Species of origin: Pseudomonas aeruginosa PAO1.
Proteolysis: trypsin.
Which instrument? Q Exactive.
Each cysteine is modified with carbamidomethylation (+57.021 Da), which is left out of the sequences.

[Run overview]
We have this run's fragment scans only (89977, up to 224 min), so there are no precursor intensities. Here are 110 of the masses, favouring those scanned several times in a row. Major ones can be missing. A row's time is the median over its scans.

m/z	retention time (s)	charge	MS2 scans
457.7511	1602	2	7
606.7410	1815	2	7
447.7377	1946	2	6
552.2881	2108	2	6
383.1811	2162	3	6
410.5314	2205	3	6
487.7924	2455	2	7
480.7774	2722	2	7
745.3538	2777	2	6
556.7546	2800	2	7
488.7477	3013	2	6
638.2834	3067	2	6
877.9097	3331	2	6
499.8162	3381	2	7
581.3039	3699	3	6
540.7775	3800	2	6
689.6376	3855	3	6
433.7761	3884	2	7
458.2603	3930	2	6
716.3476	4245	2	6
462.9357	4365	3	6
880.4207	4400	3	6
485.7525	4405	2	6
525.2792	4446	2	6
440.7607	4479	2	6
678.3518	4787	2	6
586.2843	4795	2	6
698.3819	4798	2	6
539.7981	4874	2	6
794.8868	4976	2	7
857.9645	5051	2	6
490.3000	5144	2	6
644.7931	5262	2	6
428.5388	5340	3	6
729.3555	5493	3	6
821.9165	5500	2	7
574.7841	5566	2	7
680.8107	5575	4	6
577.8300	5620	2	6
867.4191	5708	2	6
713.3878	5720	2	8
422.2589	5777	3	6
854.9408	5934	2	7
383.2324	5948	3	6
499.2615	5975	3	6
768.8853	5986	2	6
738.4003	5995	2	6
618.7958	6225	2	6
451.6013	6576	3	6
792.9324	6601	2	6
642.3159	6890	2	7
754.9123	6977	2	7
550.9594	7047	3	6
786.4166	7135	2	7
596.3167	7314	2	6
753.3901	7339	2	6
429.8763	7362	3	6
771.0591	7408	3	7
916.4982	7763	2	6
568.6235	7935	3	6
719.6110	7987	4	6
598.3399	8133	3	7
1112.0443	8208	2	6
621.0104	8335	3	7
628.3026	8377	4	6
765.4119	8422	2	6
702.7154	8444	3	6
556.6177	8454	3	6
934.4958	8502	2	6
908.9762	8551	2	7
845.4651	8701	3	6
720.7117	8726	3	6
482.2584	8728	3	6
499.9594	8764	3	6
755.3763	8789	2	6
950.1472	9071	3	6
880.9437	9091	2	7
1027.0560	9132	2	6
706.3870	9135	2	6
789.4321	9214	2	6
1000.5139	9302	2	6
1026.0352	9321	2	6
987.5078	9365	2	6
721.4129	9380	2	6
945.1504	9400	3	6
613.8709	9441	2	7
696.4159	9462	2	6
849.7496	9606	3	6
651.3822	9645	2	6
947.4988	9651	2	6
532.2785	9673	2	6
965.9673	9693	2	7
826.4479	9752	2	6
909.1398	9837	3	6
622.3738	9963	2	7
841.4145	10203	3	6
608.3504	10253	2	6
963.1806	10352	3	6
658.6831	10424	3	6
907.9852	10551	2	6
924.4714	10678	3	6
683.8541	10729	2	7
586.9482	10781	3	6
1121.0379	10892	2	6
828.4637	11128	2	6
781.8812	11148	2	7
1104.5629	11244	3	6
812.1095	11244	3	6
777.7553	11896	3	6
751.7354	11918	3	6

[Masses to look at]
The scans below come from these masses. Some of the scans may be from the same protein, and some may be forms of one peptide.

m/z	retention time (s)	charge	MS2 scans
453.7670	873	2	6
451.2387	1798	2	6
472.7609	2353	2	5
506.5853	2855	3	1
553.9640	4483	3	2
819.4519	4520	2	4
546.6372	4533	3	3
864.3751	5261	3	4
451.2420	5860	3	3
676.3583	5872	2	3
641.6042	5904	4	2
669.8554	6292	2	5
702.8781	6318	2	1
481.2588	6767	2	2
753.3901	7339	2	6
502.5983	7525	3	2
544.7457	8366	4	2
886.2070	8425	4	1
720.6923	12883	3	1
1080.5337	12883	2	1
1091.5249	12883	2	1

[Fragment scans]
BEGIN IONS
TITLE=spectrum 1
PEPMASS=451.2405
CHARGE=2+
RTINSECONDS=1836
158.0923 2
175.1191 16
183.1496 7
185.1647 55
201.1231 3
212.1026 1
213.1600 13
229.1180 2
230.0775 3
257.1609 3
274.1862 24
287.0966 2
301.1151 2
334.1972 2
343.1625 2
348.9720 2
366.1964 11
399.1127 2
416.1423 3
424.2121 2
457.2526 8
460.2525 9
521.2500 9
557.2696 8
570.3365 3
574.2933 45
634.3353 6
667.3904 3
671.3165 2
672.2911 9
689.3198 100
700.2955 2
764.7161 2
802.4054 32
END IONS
Fragment assignments: {"689.3198": "y6", "185.1647": "a2", "574.2933": "y5", "802.4054": "y7", "274.1862": "y2", "175.1191": "y1", "213.1600": "b2", "672.2911": "y6-NH3", "460.2525": "y4", "557.2696": "y5-NH3", "257.1609": "y2-NH3", "230.0775": "internal DN", "416.1423": "internal DNGE", "201.1231": "internal LD-CO", "301.1151": "internal NGE", "671.3165": "y6-H2O", "229.1180": "internal LD", "158.0923": "y1-NH3", "343.1625": "internal LDN", "287.0966": "internal DNG"}
ID: VLDNGEVR [secure, 99%]
Source protein: Co-chaperonin GroES (groES, P30720)

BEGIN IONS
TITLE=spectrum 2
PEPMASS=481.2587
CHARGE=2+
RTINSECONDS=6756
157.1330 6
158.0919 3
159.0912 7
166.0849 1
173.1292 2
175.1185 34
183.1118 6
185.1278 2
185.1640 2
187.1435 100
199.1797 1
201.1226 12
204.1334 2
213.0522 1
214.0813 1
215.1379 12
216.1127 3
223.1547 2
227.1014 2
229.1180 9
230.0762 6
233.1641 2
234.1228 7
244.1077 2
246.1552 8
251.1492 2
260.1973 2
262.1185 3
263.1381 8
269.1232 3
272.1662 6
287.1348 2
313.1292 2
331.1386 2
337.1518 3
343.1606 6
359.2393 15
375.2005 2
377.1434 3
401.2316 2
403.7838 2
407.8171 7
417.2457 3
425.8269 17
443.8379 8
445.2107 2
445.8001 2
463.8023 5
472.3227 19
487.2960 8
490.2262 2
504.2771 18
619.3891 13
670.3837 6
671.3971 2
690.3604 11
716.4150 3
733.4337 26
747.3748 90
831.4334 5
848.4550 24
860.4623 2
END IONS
Fragment assignments: {"187.1435": "a2", "747.3748": "y6", "175.1185": "y1", "504.2771": "y4", "215.1379": "b2", "201.1226": "internal SL", "690.3604": "y5", "159.0912": "imm. W", "183.1118": "internal SL-H2O", "417.2457": "y3", "216.1127": "internal GW-CO", "158.0919": "y1-NH3", "860.4623": "y7", "287.1348": "y2-NH3", "331.1386": "internal GWS", "244.1077": "internal GW", "313.1292": "internal GWS-H2O", "173.1292": "internal SL-CO"}
ID: TLGWSLER [secure, 99%]
Source protein: Acetate kinase (ackA, Q9I5A4)
Probably co-isolated: IDNFLIAR (2+), giving b2 229.1180, y2 246.1552, b3 343.1606, y3 359.2393, y4 472.3227, b4 490.2262, y5 619.3891, y6 733.4337

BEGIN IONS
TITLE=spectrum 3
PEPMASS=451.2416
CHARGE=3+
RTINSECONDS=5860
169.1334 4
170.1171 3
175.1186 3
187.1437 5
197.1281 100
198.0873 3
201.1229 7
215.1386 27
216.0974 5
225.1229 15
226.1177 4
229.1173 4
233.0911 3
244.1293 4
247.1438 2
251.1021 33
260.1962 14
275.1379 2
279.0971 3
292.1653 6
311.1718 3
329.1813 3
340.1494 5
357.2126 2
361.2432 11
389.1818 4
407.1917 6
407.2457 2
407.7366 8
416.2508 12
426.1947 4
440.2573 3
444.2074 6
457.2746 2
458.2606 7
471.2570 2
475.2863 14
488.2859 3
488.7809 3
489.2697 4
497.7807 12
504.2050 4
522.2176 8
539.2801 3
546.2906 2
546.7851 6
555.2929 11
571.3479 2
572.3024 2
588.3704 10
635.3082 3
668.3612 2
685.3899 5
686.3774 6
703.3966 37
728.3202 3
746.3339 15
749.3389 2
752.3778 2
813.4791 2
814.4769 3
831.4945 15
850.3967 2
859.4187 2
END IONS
Fragment assignments: {"703.3966": "y6", "251.1021": "internal DY-CO", "215.1386": "a2", "746.3339": "b6-H2O", "831.4945": "y7", "225.1229": "b2-H2O", "260.1962": "y2", "475.2863": "y4", "416.2508": "y7^2+", "497.7807": "y8^2+", "361.2432": "y3", "555.2929": "y9^2+", "588.3704": "y5", "522.2176": "internal DYKD", "407.7366": "y7-NH3^2+", "201.1229": "internal ID-CO", "458.2606": "y4-NH3", "292.1653": "internal YK", "407.1917": "internal DYK", "444.2074": "internal DLNT", "546.7851": "y9-NH3^2+", "685.3899": "y6-H2O", "216.0974": "internal NT", "340.1494": "b3-H2O", "244.1293": "internal KD", "489.2697": "y8-NH3^2+", "229.1173": "internal ID", "488.7809": "y8-H2O^2+", "198.0873": "internal NT-H2O", "329.1813": "internal LNT", "311.1718": "internal LNT-H2O", "279.0971": "internal DY", "471.2570": "internal KDLN", "813.4791": "y7-H2O", "571.3479": "y5-NH3", "457.2746": "y4-H2O", "546.2906": "y9-H2O^2+", "357.2126": "internal KDL", "407.2457": "y7-H2O^2+", "859.4187": "b7-H2O"}
ID: EIDYKDLNTLK [secure, 99%]
Source protein: Small ribosomal subunit protein bS18 (rpsR, Q9HUN0)

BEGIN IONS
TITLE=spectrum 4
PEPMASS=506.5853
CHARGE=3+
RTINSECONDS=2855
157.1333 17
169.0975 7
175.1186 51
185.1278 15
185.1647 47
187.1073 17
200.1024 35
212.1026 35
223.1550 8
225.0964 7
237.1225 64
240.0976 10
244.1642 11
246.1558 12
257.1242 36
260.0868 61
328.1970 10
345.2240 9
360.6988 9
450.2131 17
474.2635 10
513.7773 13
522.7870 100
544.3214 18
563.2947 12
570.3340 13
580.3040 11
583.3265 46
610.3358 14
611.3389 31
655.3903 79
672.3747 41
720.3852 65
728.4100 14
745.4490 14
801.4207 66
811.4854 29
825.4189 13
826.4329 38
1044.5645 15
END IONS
Fragment assignments: {"522.7870": "y9^2+", "720.3852": "y6", "260.0868": "b3", "175.1186": "y1", "583.3265": "y5", "1044.5645": "y9", "513.7773": "y9-H2O^2+", "246.1558": "y2", "580.3040": "y10^2+", "474.2635": "y8^2+", "360.6988": "y6^2+"}
ID: SGDVDPNLHSHLAR [secure, 99%]
Source protein: Acetate kinase (ackA, Q9I5A4)
Probably co-isolated: VLEQAQGIR (2+), giving y3 345.2240, y5 544.3214, y6 672.3747, y7 801.4207

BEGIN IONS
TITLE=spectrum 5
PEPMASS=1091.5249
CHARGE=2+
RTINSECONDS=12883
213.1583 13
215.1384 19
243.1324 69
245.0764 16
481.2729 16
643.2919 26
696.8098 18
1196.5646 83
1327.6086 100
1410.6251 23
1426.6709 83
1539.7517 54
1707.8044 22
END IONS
Fragment assignments: {"1327.6086": "y12", "1426.6709": "y13", "1196.5646": "y11", "243.1324": "internal EL", "1539.7517": "y14", "643.2919": "b6", "1707.8044": "b16", "215.1384": "internal EL-CO", "245.0764": "y2-H2O", "213.1583": "internal LV"}
ID: VDGEELLVMGESEILAVLED and a sodium ion in place of a proton (+21.982 Da), position not fixed by the fragments [uncertain, 40%]
Source protein: Co-chaperonin GroES (groES, P30720), if the peptide is right

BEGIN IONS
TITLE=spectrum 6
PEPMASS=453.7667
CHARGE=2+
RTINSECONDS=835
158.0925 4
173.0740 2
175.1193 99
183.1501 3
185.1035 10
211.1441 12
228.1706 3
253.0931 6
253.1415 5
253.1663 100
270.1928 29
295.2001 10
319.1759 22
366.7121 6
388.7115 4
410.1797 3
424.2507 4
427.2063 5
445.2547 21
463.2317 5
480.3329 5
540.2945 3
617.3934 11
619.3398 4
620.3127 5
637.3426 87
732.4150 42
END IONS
Fragment assignments: {"253.1663": "b2-NH3", "175.1193": "y1", "637.3426": "y5", "732.4150": "b6", "270.1928": "b2", "319.1759": "y5^2+", "445.2547": "precursor-NH3^2+", "211.1441": "internal PL", "617.3934": "b5", "366.7121": "b6^2+", "253.0931": "internal HD", "427.2063": "y3", "463.2317": "internal PLHD", "480.3329": "b4", "620.3127": "y5-NH3", "388.7115": "y6-NH3^2+", "158.0925": "y1-NH3", "619.3398": "y5-H2O", "410.1797": "y3-NH3", "540.2945": "y4", "183.1501": "internal PL-CO"}
ID: LRPLHDR [secure, 99%]
Source protein: Co-chaperonin GroES (groES, P30720)

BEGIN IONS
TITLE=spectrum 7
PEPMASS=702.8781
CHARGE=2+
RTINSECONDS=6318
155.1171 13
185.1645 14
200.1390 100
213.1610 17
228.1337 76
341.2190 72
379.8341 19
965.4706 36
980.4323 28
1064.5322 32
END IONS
Fragment assignments: {"200.1390": "a2", "228.1337": "b2", "341.2190": "b3", "965.4706": "y9", "1064.5322": "y10", "213.1610": "internal LV", "185.1645": "internal LV-CO"}
ID: NILVINCGSSSIK [probable, 90%]
Source protein: Acetate kinase (ackA, Q9I5A4)

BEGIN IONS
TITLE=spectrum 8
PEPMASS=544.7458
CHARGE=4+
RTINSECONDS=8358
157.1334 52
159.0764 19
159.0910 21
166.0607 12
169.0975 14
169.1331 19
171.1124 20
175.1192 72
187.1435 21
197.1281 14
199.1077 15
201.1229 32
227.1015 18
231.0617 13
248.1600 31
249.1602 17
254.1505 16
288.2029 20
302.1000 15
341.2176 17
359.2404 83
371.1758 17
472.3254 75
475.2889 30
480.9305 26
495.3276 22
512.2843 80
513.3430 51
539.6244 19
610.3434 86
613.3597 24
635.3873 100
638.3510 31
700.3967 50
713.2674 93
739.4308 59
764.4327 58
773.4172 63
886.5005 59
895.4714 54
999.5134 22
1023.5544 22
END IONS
Fragment assignments: none
ID: unassigned

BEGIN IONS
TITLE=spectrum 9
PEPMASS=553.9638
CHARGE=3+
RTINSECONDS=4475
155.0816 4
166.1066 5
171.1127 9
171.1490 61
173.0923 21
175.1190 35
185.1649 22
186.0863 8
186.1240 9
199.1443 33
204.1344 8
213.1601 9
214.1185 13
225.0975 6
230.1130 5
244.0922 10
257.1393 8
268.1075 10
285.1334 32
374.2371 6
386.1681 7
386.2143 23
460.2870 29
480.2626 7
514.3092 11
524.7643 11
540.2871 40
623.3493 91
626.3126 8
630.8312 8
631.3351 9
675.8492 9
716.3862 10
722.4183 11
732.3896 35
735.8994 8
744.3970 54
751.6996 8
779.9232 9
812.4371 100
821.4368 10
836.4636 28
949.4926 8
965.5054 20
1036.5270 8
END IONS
Fragment assignments: {"744.3970": "y15^2+", "175.1190": "y1", "386.2143": "y3", "173.0923": "b2", "514.3092": "y4", "524.7643": "y10^2+", "779.9232": "y16^2+", "631.3351": "y12^2+ isotope", "186.0863": "internal AGG", "630.8312": "y12^2+", "230.1130": "b3", "155.0816": "b2-H2O"}
ID: TAGGIVLPGSAAEKPNR with a sodium ion in place of a proton (+21.982 Da) (unlocalised) [probable, 90%]
Source protein: Co-chaperonin GroES (groES, P30720)

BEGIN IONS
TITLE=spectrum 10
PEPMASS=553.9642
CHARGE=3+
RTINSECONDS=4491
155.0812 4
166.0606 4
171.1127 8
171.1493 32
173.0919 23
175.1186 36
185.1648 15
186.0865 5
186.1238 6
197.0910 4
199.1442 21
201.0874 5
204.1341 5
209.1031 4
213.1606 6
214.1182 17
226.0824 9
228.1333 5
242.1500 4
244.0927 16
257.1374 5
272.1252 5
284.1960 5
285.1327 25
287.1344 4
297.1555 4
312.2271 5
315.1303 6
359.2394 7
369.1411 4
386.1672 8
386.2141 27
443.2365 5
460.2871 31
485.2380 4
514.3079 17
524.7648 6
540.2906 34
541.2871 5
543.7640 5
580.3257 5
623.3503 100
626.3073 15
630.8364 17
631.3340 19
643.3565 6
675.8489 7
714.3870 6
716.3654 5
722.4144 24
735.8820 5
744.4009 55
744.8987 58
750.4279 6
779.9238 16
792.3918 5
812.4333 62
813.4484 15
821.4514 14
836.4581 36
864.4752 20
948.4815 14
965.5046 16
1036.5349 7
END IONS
Same neutral mass and time as scan 9, whose b2, y3, y4, y10^2+, y12^2+, y15^2+ and y16^2+ are here too. So it is probably the same peptide, although on its own this scan gives no match.
Fragment assignments: none
ID: no peptide assigned

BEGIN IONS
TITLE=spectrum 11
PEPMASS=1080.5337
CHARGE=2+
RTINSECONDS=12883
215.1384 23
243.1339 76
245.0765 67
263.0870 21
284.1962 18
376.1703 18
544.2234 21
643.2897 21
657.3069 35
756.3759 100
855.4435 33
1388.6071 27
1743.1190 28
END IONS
Fragment assignments: {"756.3759": "b7", "243.1339": "internal EL", "245.0765": "y2-H2O", "855.4435": "b8", "215.1384": "internal EL-CO", "263.0870": "y2", "643.2897": "b6", "376.1703": "y3", "284.1962": "internal LAV"}
ID: VDGEELLVMGESEILAVLED [probable, 90%]
Source protein: Co-chaperonin GroES (groES, P30720)

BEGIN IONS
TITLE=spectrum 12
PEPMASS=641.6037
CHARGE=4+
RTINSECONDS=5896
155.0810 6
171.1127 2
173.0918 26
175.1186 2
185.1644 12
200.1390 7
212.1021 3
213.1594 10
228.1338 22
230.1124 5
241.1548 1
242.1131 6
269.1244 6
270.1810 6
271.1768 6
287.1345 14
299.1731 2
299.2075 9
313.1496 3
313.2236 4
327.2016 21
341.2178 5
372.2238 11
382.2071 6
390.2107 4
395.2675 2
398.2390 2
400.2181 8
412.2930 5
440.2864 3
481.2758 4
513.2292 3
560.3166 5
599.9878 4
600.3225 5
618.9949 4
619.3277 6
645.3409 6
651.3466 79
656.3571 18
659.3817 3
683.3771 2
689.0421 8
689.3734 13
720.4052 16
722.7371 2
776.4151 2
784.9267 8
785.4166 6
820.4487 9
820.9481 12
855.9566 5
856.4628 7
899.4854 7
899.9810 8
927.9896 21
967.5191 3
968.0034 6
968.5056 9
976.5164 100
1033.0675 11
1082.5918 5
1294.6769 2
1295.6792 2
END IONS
Relative to scan 9, this peptide measures about 903.52 Da heavier. Recurring here: that scan's b2, b3 and y1. Shifted by that mass, divided by the ion's charge: that scan's y10^2+ to 976.5164 (y20^2+ here), y12^2+ to 1082.5918 (y22^2+ here).
Fragment assignments: {"976.5164": "y20^2+", "651.3466": "y20^3+", "173.0918": "b2", "228.1338": "internal GGI", "327.2016": "internal GGIV", "927.9896": "y19^2+", "656.3571": "y13^2+", "720.4052": "y14^2+", "287.1345": "b4", "689.3734": "y21^3+ isotope", "820.9481": "y16^2+ isotope", "185.1644": "internal IV-CO", "372.2238": "a5", "1033.0675": "y21^2+", "213.1594": "internal IV", "820.4487": "y16^2+", "968.5056": "y20-NH3^2+ isotope", "899.9810": "y18^2+ isotope", "689.0421": "y21^3+", "784.9267": "y15^2+", "400.2181": "b5", "856.4628": "y17^2+ isotope", "899.4854": "y18^2+", "382.2071": "b5-H2O", "242.1131": "internal PGS", "968.0034": "y20-NH3^2+", "269.1244": "b4-H2O", "155.0810": "b2-H2O", "270.1810": "internal GIV", "619.3277": "y19^3+ isotope", "230.1124": "b3", "560.3166": "y6", "600.3225": "y18^3+ isotope", "1082.5918": "y22^2+", "855.9566": "y17^2+", "390.2107": "y4", "481.2758": "b6-H2O", "618.9949": "y19^3+", "599.9878": "y18^3+", "212.1021": "b3-H2O", "513.2292": "internal PGSAAE", "659.3817": "y7", "313.1496": "internal PGSA", "967.5191": "y20-H2O^2+", "171.1127": "internal GI", "1295.6792": "y13-NH3 isotope", "299.1731": "internal AGGI", "1294.6769": "y13-NH3", "175.1186": "y1", "776.4151": "y15-NH3^2+"}
ID: TAGGIVLPGSAAEKPNRGEVVAVGTGR [secure, 99%]
Source protein: Co-chaperonin GroES (groES, P30720)

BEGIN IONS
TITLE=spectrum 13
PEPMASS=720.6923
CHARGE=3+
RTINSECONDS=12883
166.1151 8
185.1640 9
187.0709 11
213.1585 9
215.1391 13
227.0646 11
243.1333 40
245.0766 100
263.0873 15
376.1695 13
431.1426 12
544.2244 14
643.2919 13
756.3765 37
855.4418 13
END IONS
The same neutral mass as scan 11, at another charge and at about the same time. Shared peaks include scan 11's b6, b7, b8, y2 and y3.
Fragment assignments: {"245.0766": "y2-H2O", "243.1333": "internal EL", "756.3765": "b7", "263.0873": "y2", "215.1391": "internal EL-CO", "855.4418": "b8", "376.1695": "y3", "643.2919": "b6", "431.1426": "internal DGEE", "187.0709": "internal GE", "213.1585": "internal LV", "185.1640": "internal LV-CO"}
ID: VDGEELLVMGESEILAVLED [probable, 90%]
Source protein: Co-chaperonin GroES (groES, P30720)

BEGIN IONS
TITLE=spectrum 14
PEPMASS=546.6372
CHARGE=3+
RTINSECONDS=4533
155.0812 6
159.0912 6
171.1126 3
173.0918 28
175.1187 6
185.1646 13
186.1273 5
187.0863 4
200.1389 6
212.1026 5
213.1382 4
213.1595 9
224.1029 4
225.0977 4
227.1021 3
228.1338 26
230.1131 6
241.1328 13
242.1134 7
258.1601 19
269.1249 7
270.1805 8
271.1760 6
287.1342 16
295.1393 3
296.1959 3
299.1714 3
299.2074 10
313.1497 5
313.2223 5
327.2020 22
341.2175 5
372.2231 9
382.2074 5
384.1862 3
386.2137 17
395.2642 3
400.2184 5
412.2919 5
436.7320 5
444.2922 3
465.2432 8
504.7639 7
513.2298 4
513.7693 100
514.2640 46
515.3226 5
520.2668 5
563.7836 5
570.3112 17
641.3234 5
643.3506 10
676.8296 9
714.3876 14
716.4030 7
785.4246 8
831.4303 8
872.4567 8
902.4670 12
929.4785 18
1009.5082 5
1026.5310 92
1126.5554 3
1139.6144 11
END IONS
Relative to scan 9, this peptide measures about 21.98 Da lighter. The peaks in common include that scan's b2, b3, y1 and y3. Shifted by that mass, divided by the ion's charge: scan 9's y10^2+ to 513.7693.
Fragment assignments: {"513.7693": "y10^2+", "1026.5310": "y10", "173.0918": "b2", "228.1338": "internal GGI", "327.2020": "internal GGIV", "929.4785": "y9", "386.2137": "y3", "570.3112": "y11^2+", "287.1342": "b4", "714.3876": "y6", "185.1646": "internal IV-CO", "1139.6144": "y11", "643.3506": "y5", "372.2231": "a5", "213.1595": "internal IV", "465.2432": "y9^2+", "785.4246": "y7", "872.4567": "y8", "270.1805": "internal GIV", "269.1249": "b4-H2O", "504.7639": "y10-H2O^2+", "242.1134": "internal PGS", "175.1187": "y1", "155.0812": "b2-H2O", "230.1131": "b3", "436.7320": "y8^2+", "400.2184": "b5", "382.2074": "b5-H2O", "212.1026": "b3-H2O", "313.1497": "internal PGSA", "1009.5082": "y10-NH3", "513.2298": "internal PGSAAE", "224.1029": "internal PGS-H2O", "384.1862": "internal PGSAA", "299.1714": "internal AGGI", "171.1126": "internal GI"}
ID: TAGGIVLPGSAAEKPNR [secure, 99%]
Source protein: Co-chaperonin GroES (groES, P30720)

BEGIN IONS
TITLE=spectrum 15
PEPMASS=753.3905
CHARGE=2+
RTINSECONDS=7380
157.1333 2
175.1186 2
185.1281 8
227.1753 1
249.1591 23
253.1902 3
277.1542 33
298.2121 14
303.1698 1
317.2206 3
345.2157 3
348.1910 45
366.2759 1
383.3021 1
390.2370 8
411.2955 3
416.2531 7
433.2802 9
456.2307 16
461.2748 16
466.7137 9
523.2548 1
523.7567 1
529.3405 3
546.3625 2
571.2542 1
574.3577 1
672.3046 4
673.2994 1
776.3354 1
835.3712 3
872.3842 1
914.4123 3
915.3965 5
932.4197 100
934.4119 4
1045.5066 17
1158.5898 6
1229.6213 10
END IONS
Fragment assignments: {"932.4197": "y8", "348.1910": "b3", "277.1542": "b2", "249.1591": "a2", "1045.5066": "y9", "461.2748": "b4", "456.2307": "y4", "298.2121": "internal LAL", "1229.6213": "y11", "466.7137": "y8^2+", "433.2802": "a4", "185.1281": "internal LA", "1158.5898": "y10", "915.3965": "y8-NH3", "672.3046": "y6", "914.4123": "y8-H2O", "411.2955": "internal LALL", "835.3712": "y7", "546.3625": "a5", "175.1186": "y1", "157.1333": "internal LA-CO", "523.7567": "y9^2+ isotope", "571.2542": "y5", "574.3577": "b5", "523.2548": "y9^2+", "227.1753": "internal LL"}
ID: YLALLPYTDSHGR [secure, 99%]
Source protein: Small ribosomal subunit protein bS18 (rpsR, Q9HUN0)

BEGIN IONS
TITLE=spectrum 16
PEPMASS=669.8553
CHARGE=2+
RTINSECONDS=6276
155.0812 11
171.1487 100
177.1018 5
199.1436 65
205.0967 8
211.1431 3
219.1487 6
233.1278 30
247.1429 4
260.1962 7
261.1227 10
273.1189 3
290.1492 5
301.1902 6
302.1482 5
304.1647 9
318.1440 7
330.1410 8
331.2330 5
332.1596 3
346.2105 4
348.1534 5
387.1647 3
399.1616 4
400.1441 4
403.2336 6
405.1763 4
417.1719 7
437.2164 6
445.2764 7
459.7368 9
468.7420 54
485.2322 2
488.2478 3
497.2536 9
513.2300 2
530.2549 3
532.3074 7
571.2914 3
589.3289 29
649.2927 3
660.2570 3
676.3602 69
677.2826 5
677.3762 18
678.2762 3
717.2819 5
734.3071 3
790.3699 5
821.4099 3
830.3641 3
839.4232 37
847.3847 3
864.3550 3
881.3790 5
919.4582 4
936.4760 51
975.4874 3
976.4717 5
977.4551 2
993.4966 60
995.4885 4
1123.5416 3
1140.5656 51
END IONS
Fragment assignments: {"171.1487": "a2", "676.3602": "y7", "199.1436": "b2", "993.4966": "y10", "468.7420": "y9^2+", "936.4760": "y9", "1140.5656": "y11", "839.4232": "y8", "233.1278": "internal PY-CO", "589.3289": "y6", "155.0812": "internal GP", "261.1227": "internal PY", "459.7368": "y9-H2O^2+", "304.1647": "internal VFG", "497.2536": "y10^2+", "205.0967": "internal FG", "330.1410": "internal GSNA", "445.2764": "y4", "532.3074": "y5", "260.1962": "y2", "318.1440": "internal GPY", "403.2336": "b4", "219.1487": "internal VF-CO", "302.1482": "internal FGP", "177.1018": "internal FG-CO", "348.1534": "internal PYS", "976.4717": "y10-NH3", "331.2330": "y3", "405.1763": "internal GPYS", "247.1429": "internal VF", "919.4582": "y9-NH3", "346.2105": "b3", "1123.5416": "y11-NH3", "488.2478": "y10-H2O^2+", "273.1189": "internal SNA", "821.4099": "y8-H2O", "975.4874": "y10-H2O"}
ID: VVFGPYSGSNAIK [secure, 99%]
Source protein: Co-chaperonin GroES (groES, P30720)

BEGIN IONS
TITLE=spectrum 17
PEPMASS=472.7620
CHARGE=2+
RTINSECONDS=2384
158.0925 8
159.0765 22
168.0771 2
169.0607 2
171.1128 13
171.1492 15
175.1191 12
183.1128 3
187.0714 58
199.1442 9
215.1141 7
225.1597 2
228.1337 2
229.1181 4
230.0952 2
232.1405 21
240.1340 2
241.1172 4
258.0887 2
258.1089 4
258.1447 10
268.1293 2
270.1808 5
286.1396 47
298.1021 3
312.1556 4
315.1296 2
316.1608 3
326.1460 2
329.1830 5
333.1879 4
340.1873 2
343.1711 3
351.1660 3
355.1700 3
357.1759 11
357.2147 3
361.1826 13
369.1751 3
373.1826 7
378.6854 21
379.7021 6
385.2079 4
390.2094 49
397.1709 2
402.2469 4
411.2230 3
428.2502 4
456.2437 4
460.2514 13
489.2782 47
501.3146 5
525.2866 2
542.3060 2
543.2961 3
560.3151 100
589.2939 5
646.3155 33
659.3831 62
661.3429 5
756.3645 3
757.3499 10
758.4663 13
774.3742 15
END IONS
Against scan 12, the neutral mass is about 1618.88 Da lighter. Recurring here: scan 12's y1, y4, y6 and y7.
Fragment assignments: {"560.3151": "y6", "659.3831": "y7", "187.0714": "b2", "390.2094": "y4", "286.1396": "b3", "489.2782": "y5", "159.0765": "a2", "232.1405": "y2", "171.1492": "internal VV-CO", "175.1191": "y1", "258.1447": "a3", "199.1442": "internal VV", "158.0925": "y1-NH3", "373.1826": "y4-NH3", "215.1141": "y2-NH3", "329.1830": "internal AVGT", "270.1808": "internal VVA", "333.1879": "y3", "385.2079": "b4", "456.2437": "b5", "428.2502": "a5", "229.1181": "internal EV", "316.1608": "y3-NH3", "357.2147": "a4", "268.1293": "b3-H2O", "228.1337": "internal AVG", "169.0607": "b2-H2O", "542.3060": "y6-H2O"}
ID: GEVVAVGTGR [secure, 99%]
Source protein: Co-chaperonin GroES (groES, P30720)
Probably co-isolated: GIQGEVEGR (2+), giving b2 171.1128, y3 361.1826, y4 460.2514, y5 589.2939, y6 646.3155, y7 774.3742

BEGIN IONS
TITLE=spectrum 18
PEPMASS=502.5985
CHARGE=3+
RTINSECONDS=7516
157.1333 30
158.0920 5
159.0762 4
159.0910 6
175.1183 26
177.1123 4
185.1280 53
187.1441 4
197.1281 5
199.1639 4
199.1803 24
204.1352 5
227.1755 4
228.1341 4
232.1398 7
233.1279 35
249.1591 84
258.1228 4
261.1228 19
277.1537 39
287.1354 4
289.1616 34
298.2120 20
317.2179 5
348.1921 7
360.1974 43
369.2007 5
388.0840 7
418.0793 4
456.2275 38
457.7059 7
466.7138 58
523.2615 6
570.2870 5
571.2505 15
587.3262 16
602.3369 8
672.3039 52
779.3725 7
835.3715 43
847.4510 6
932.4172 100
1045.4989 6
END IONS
Same neutral mass as scan 15, in a different charge state, but 2 min later. Recurring here: scan 15's y4, y5, y6, y7, y8, y8^2+, y9 and y9^2+.
Fragment assignments: {"932.4172": "y8", "249.1591": "a2", "466.7138": "y8^2+", "185.1280": "internal LA", "672.3039": "y6", "835.3715": "y7", "277.1537": "b2", "456.2275": "y4", "233.1279": "internal PY-CO", "157.1333": "internal LA-CO", "175.1183": "y1", "199.1803": "internal LL-CO", "298.2120": "internal LAL", "261.1228": "internal PY", "571.2505": "y5", "232.1398": "y2", "348.1921": "b3", "457.7059": "y8-H2O^2+", "523.2615": "y9^2+", "1045.4989": "y9", "158.0920": "y1-NH3", "369.2007": "y3", "227.1755": "internal LL"}
ID: YLALLPYTDSHGR [secure, 99%]
Source protein: Small ribosomal subunit protein bS18 (rpsR, Q9HUN0)

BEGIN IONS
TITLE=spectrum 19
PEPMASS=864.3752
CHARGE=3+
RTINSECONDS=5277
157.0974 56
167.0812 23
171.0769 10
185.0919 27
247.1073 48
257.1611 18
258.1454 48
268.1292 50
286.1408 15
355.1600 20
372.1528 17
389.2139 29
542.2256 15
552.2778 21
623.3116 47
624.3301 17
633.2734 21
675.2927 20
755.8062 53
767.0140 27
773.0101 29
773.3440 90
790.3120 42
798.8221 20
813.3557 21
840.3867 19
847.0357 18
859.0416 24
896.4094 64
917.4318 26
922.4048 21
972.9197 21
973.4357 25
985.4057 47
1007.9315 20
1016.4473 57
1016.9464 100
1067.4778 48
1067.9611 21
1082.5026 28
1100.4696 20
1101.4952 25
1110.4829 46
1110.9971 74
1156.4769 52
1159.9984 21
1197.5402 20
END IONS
Fragment assignments: none
ID: not identified

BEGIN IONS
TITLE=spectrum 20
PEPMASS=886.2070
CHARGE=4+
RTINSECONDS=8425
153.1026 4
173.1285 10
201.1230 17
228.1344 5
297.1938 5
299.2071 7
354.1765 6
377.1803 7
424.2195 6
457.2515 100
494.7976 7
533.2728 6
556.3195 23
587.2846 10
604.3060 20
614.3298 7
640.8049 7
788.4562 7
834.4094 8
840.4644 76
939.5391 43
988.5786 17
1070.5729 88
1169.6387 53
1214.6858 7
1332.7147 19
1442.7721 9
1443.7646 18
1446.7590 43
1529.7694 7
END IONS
Fragment assignments: none
ID: no confident match

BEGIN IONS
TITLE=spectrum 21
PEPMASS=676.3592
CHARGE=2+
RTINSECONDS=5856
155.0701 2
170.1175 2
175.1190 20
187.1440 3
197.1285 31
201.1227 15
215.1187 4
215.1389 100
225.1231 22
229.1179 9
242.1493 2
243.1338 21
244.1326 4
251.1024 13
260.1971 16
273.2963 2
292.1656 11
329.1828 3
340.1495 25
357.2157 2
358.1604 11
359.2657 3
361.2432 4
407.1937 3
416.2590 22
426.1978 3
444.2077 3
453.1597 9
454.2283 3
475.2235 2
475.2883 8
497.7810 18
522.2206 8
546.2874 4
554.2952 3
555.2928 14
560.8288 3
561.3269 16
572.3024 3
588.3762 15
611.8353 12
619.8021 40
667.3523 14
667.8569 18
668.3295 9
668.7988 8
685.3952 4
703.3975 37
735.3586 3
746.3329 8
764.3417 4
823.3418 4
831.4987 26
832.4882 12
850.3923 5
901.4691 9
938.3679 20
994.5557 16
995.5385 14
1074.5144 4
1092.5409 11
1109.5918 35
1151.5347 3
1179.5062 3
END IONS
The same neutral mass as scan 3, in a different charge state and at about the same time. The peaks in common include scan 3's y2, y3, y4, y5, y6, y7, y8^2+ and y9^2+.
Fragment assignments: {"215.1389": "a2", "703.3975": "y6", "1109.5918": "y9", "831.4987": "y7", "340.1495": "b3-H2O", "225.1231": "b2-H2O", "243.1338": "b2", "497.7810": "y8^2+", "667.8569": "precursor-NH3^2+", "994.5557": "y8", "260.1971": "y2", "201.1227": "internal ID-CO", "588.3762": "y5", "555.2928": "y9^2+", "667.3523": "precursor-H2O^2+", "611.8353": "y10^2+", "358.1604": "b3", "292.1656": "internal YK", "229.1179": "internal ID", "475.2883": "y4", "746.3329": "b6-H2O", "522.2206": "internal DYKD", "764.3417": "b6", "685.3952": "y6-H2O", "361.2432": "y3", "546.2874": "y9-H2O^2+", "1074.5144": "b9-H2O", "407.1937": "internal DYK", "444.2077": "internal DLNT", "329.1828": "internal LNT", "357.2157": "internal KDL"}
ID: EIDYKDLNTLK [secure, 99%]
Source protein: Small ribosomal subunit protein bS18 (rpsR, Q9HUN0)

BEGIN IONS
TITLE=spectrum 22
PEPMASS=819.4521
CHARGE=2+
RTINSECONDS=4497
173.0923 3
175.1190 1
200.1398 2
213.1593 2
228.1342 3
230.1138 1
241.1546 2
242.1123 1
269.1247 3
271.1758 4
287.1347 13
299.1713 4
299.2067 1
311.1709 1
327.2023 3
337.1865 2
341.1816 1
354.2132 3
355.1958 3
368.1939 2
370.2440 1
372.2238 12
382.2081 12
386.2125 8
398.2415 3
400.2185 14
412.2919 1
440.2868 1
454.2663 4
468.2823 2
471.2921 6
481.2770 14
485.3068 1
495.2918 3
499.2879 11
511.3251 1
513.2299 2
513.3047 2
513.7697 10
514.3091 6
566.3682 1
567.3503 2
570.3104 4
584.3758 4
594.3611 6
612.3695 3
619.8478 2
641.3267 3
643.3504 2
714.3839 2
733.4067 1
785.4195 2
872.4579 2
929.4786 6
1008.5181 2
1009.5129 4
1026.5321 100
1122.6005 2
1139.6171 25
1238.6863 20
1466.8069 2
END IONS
Same neutral mass as scan 14, in a different charge state. The peaks in common include scan 14's y6, y7, y8, y9, y10, y10^2+, y11 and y11^2+.
Fragment assignments: {"1026.5321": "y10", "1139.6171": "y11", "1238.6863": "y12", "481.2770": "b6-H2O", "400.2185": "b5", "287.1347": "b4", "372.2238": "a5", "382.2081": "b5-H2O", "499.2879": "b6", "513.7697": "y10^2+", "386.2125": "y3", "929.4786": "y9", "471.2921": "a6", "514.3091": "y4", "594.3611": "b7-H2O", "570.3104": "y11^2+", "584.3758": "a7", "299.1713": "internal AGGI", "1009.5129": "y10-NH3", "228.1342": "internal GGI", "327.2023": "internal GGIV", "269.1247": "b4-H2O", "173.0923": "b2", "355.1958": "internal EKP", "612.3695": "b7", "785.4195": "y7", "714.3839": "y6", "213.1593": "internal IV", "337.1865": "internal EKP-H2O", "619.8478": "y12^2+", "872.4579": "y8", "513.2299": "internal PGSAAE", "1122.6005": "y11-NH3", "643.3504": "y5", "1008.5181": "y10-H2O", "733.4067": "y15^2+", "175.1190": "y1", "230.1138": "b3", "242.1123": "internal PGS"}
ID: TAGGIVLPGSAAEKPNR [secure, 99%]
Source protein: Co-chaperonin GroES (groES, P30720)

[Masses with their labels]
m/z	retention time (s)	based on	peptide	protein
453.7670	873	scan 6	LRPLHDR	groES
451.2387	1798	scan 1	VLDNGEVR	groES
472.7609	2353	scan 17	GEVVAVGTGR	groES
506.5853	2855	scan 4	SGDVDPNLHSHLAR	ackA
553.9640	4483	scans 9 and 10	TAGGIVLPGSAAEKPNR and a sodium ion in place of a proton (+21.982 Da), position not fixed by the fragments	groES
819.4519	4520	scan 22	TAGGIVLPGSAAEKPNR	groES
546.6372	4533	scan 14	TAGGIVLPGSAAEKPNR	groES
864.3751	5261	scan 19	unlabelled	-
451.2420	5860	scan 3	EIDYKDLNTLK	rpsR
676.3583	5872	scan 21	EIDYKDLNTLK	rpsR
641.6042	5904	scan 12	TAGGIVLPGSAAEKPNRGEVVAVGTGR	groES
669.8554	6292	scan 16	VVFGPYSGSNAIK	groES
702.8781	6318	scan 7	NILVINCGSSSIK	ackA
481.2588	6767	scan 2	TLGWSLER	ackA
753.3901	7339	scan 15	YLALLPYTDSHGR	rpsR
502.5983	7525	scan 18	YLALLPYTDSHGR	rpsR
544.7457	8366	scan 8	unlabelled	-
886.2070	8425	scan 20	unlabelled	-
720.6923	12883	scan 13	VDGEELLVMGESEILAVLED	groES
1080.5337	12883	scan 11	VDGEELLVMGESEILAVLED	groES
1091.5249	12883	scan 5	VDGEELLVMGESEILAVLED plus a sodium ion in place of a proton (+21.982 Da), site not determined (only a guess)	groES, if the peptide is right

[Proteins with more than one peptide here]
- Scans 1, 6, 9, 11, 12, 13, 14, 16, 17 and 22: 7 peptides of Co-chaperonin GroES (groES, P30720). These scans cover residues 3-9, 21-55 and 65-97 of its 97 residues. Scan 5 may belong here too.
- Scans 2, 4 and 7: 3 peptides of Acetate kinase (ackA, Q9I5A4). These scans cover residues 5-17 and 238-259 of its 394 residues.
- Scans 3, 15, 18 and 21: 2 peptides of Small ribosomal subunit protein bS18 (rpsR, Q9HUN0). These scans cover residues 20-30 and 64-76 of its 76 residues.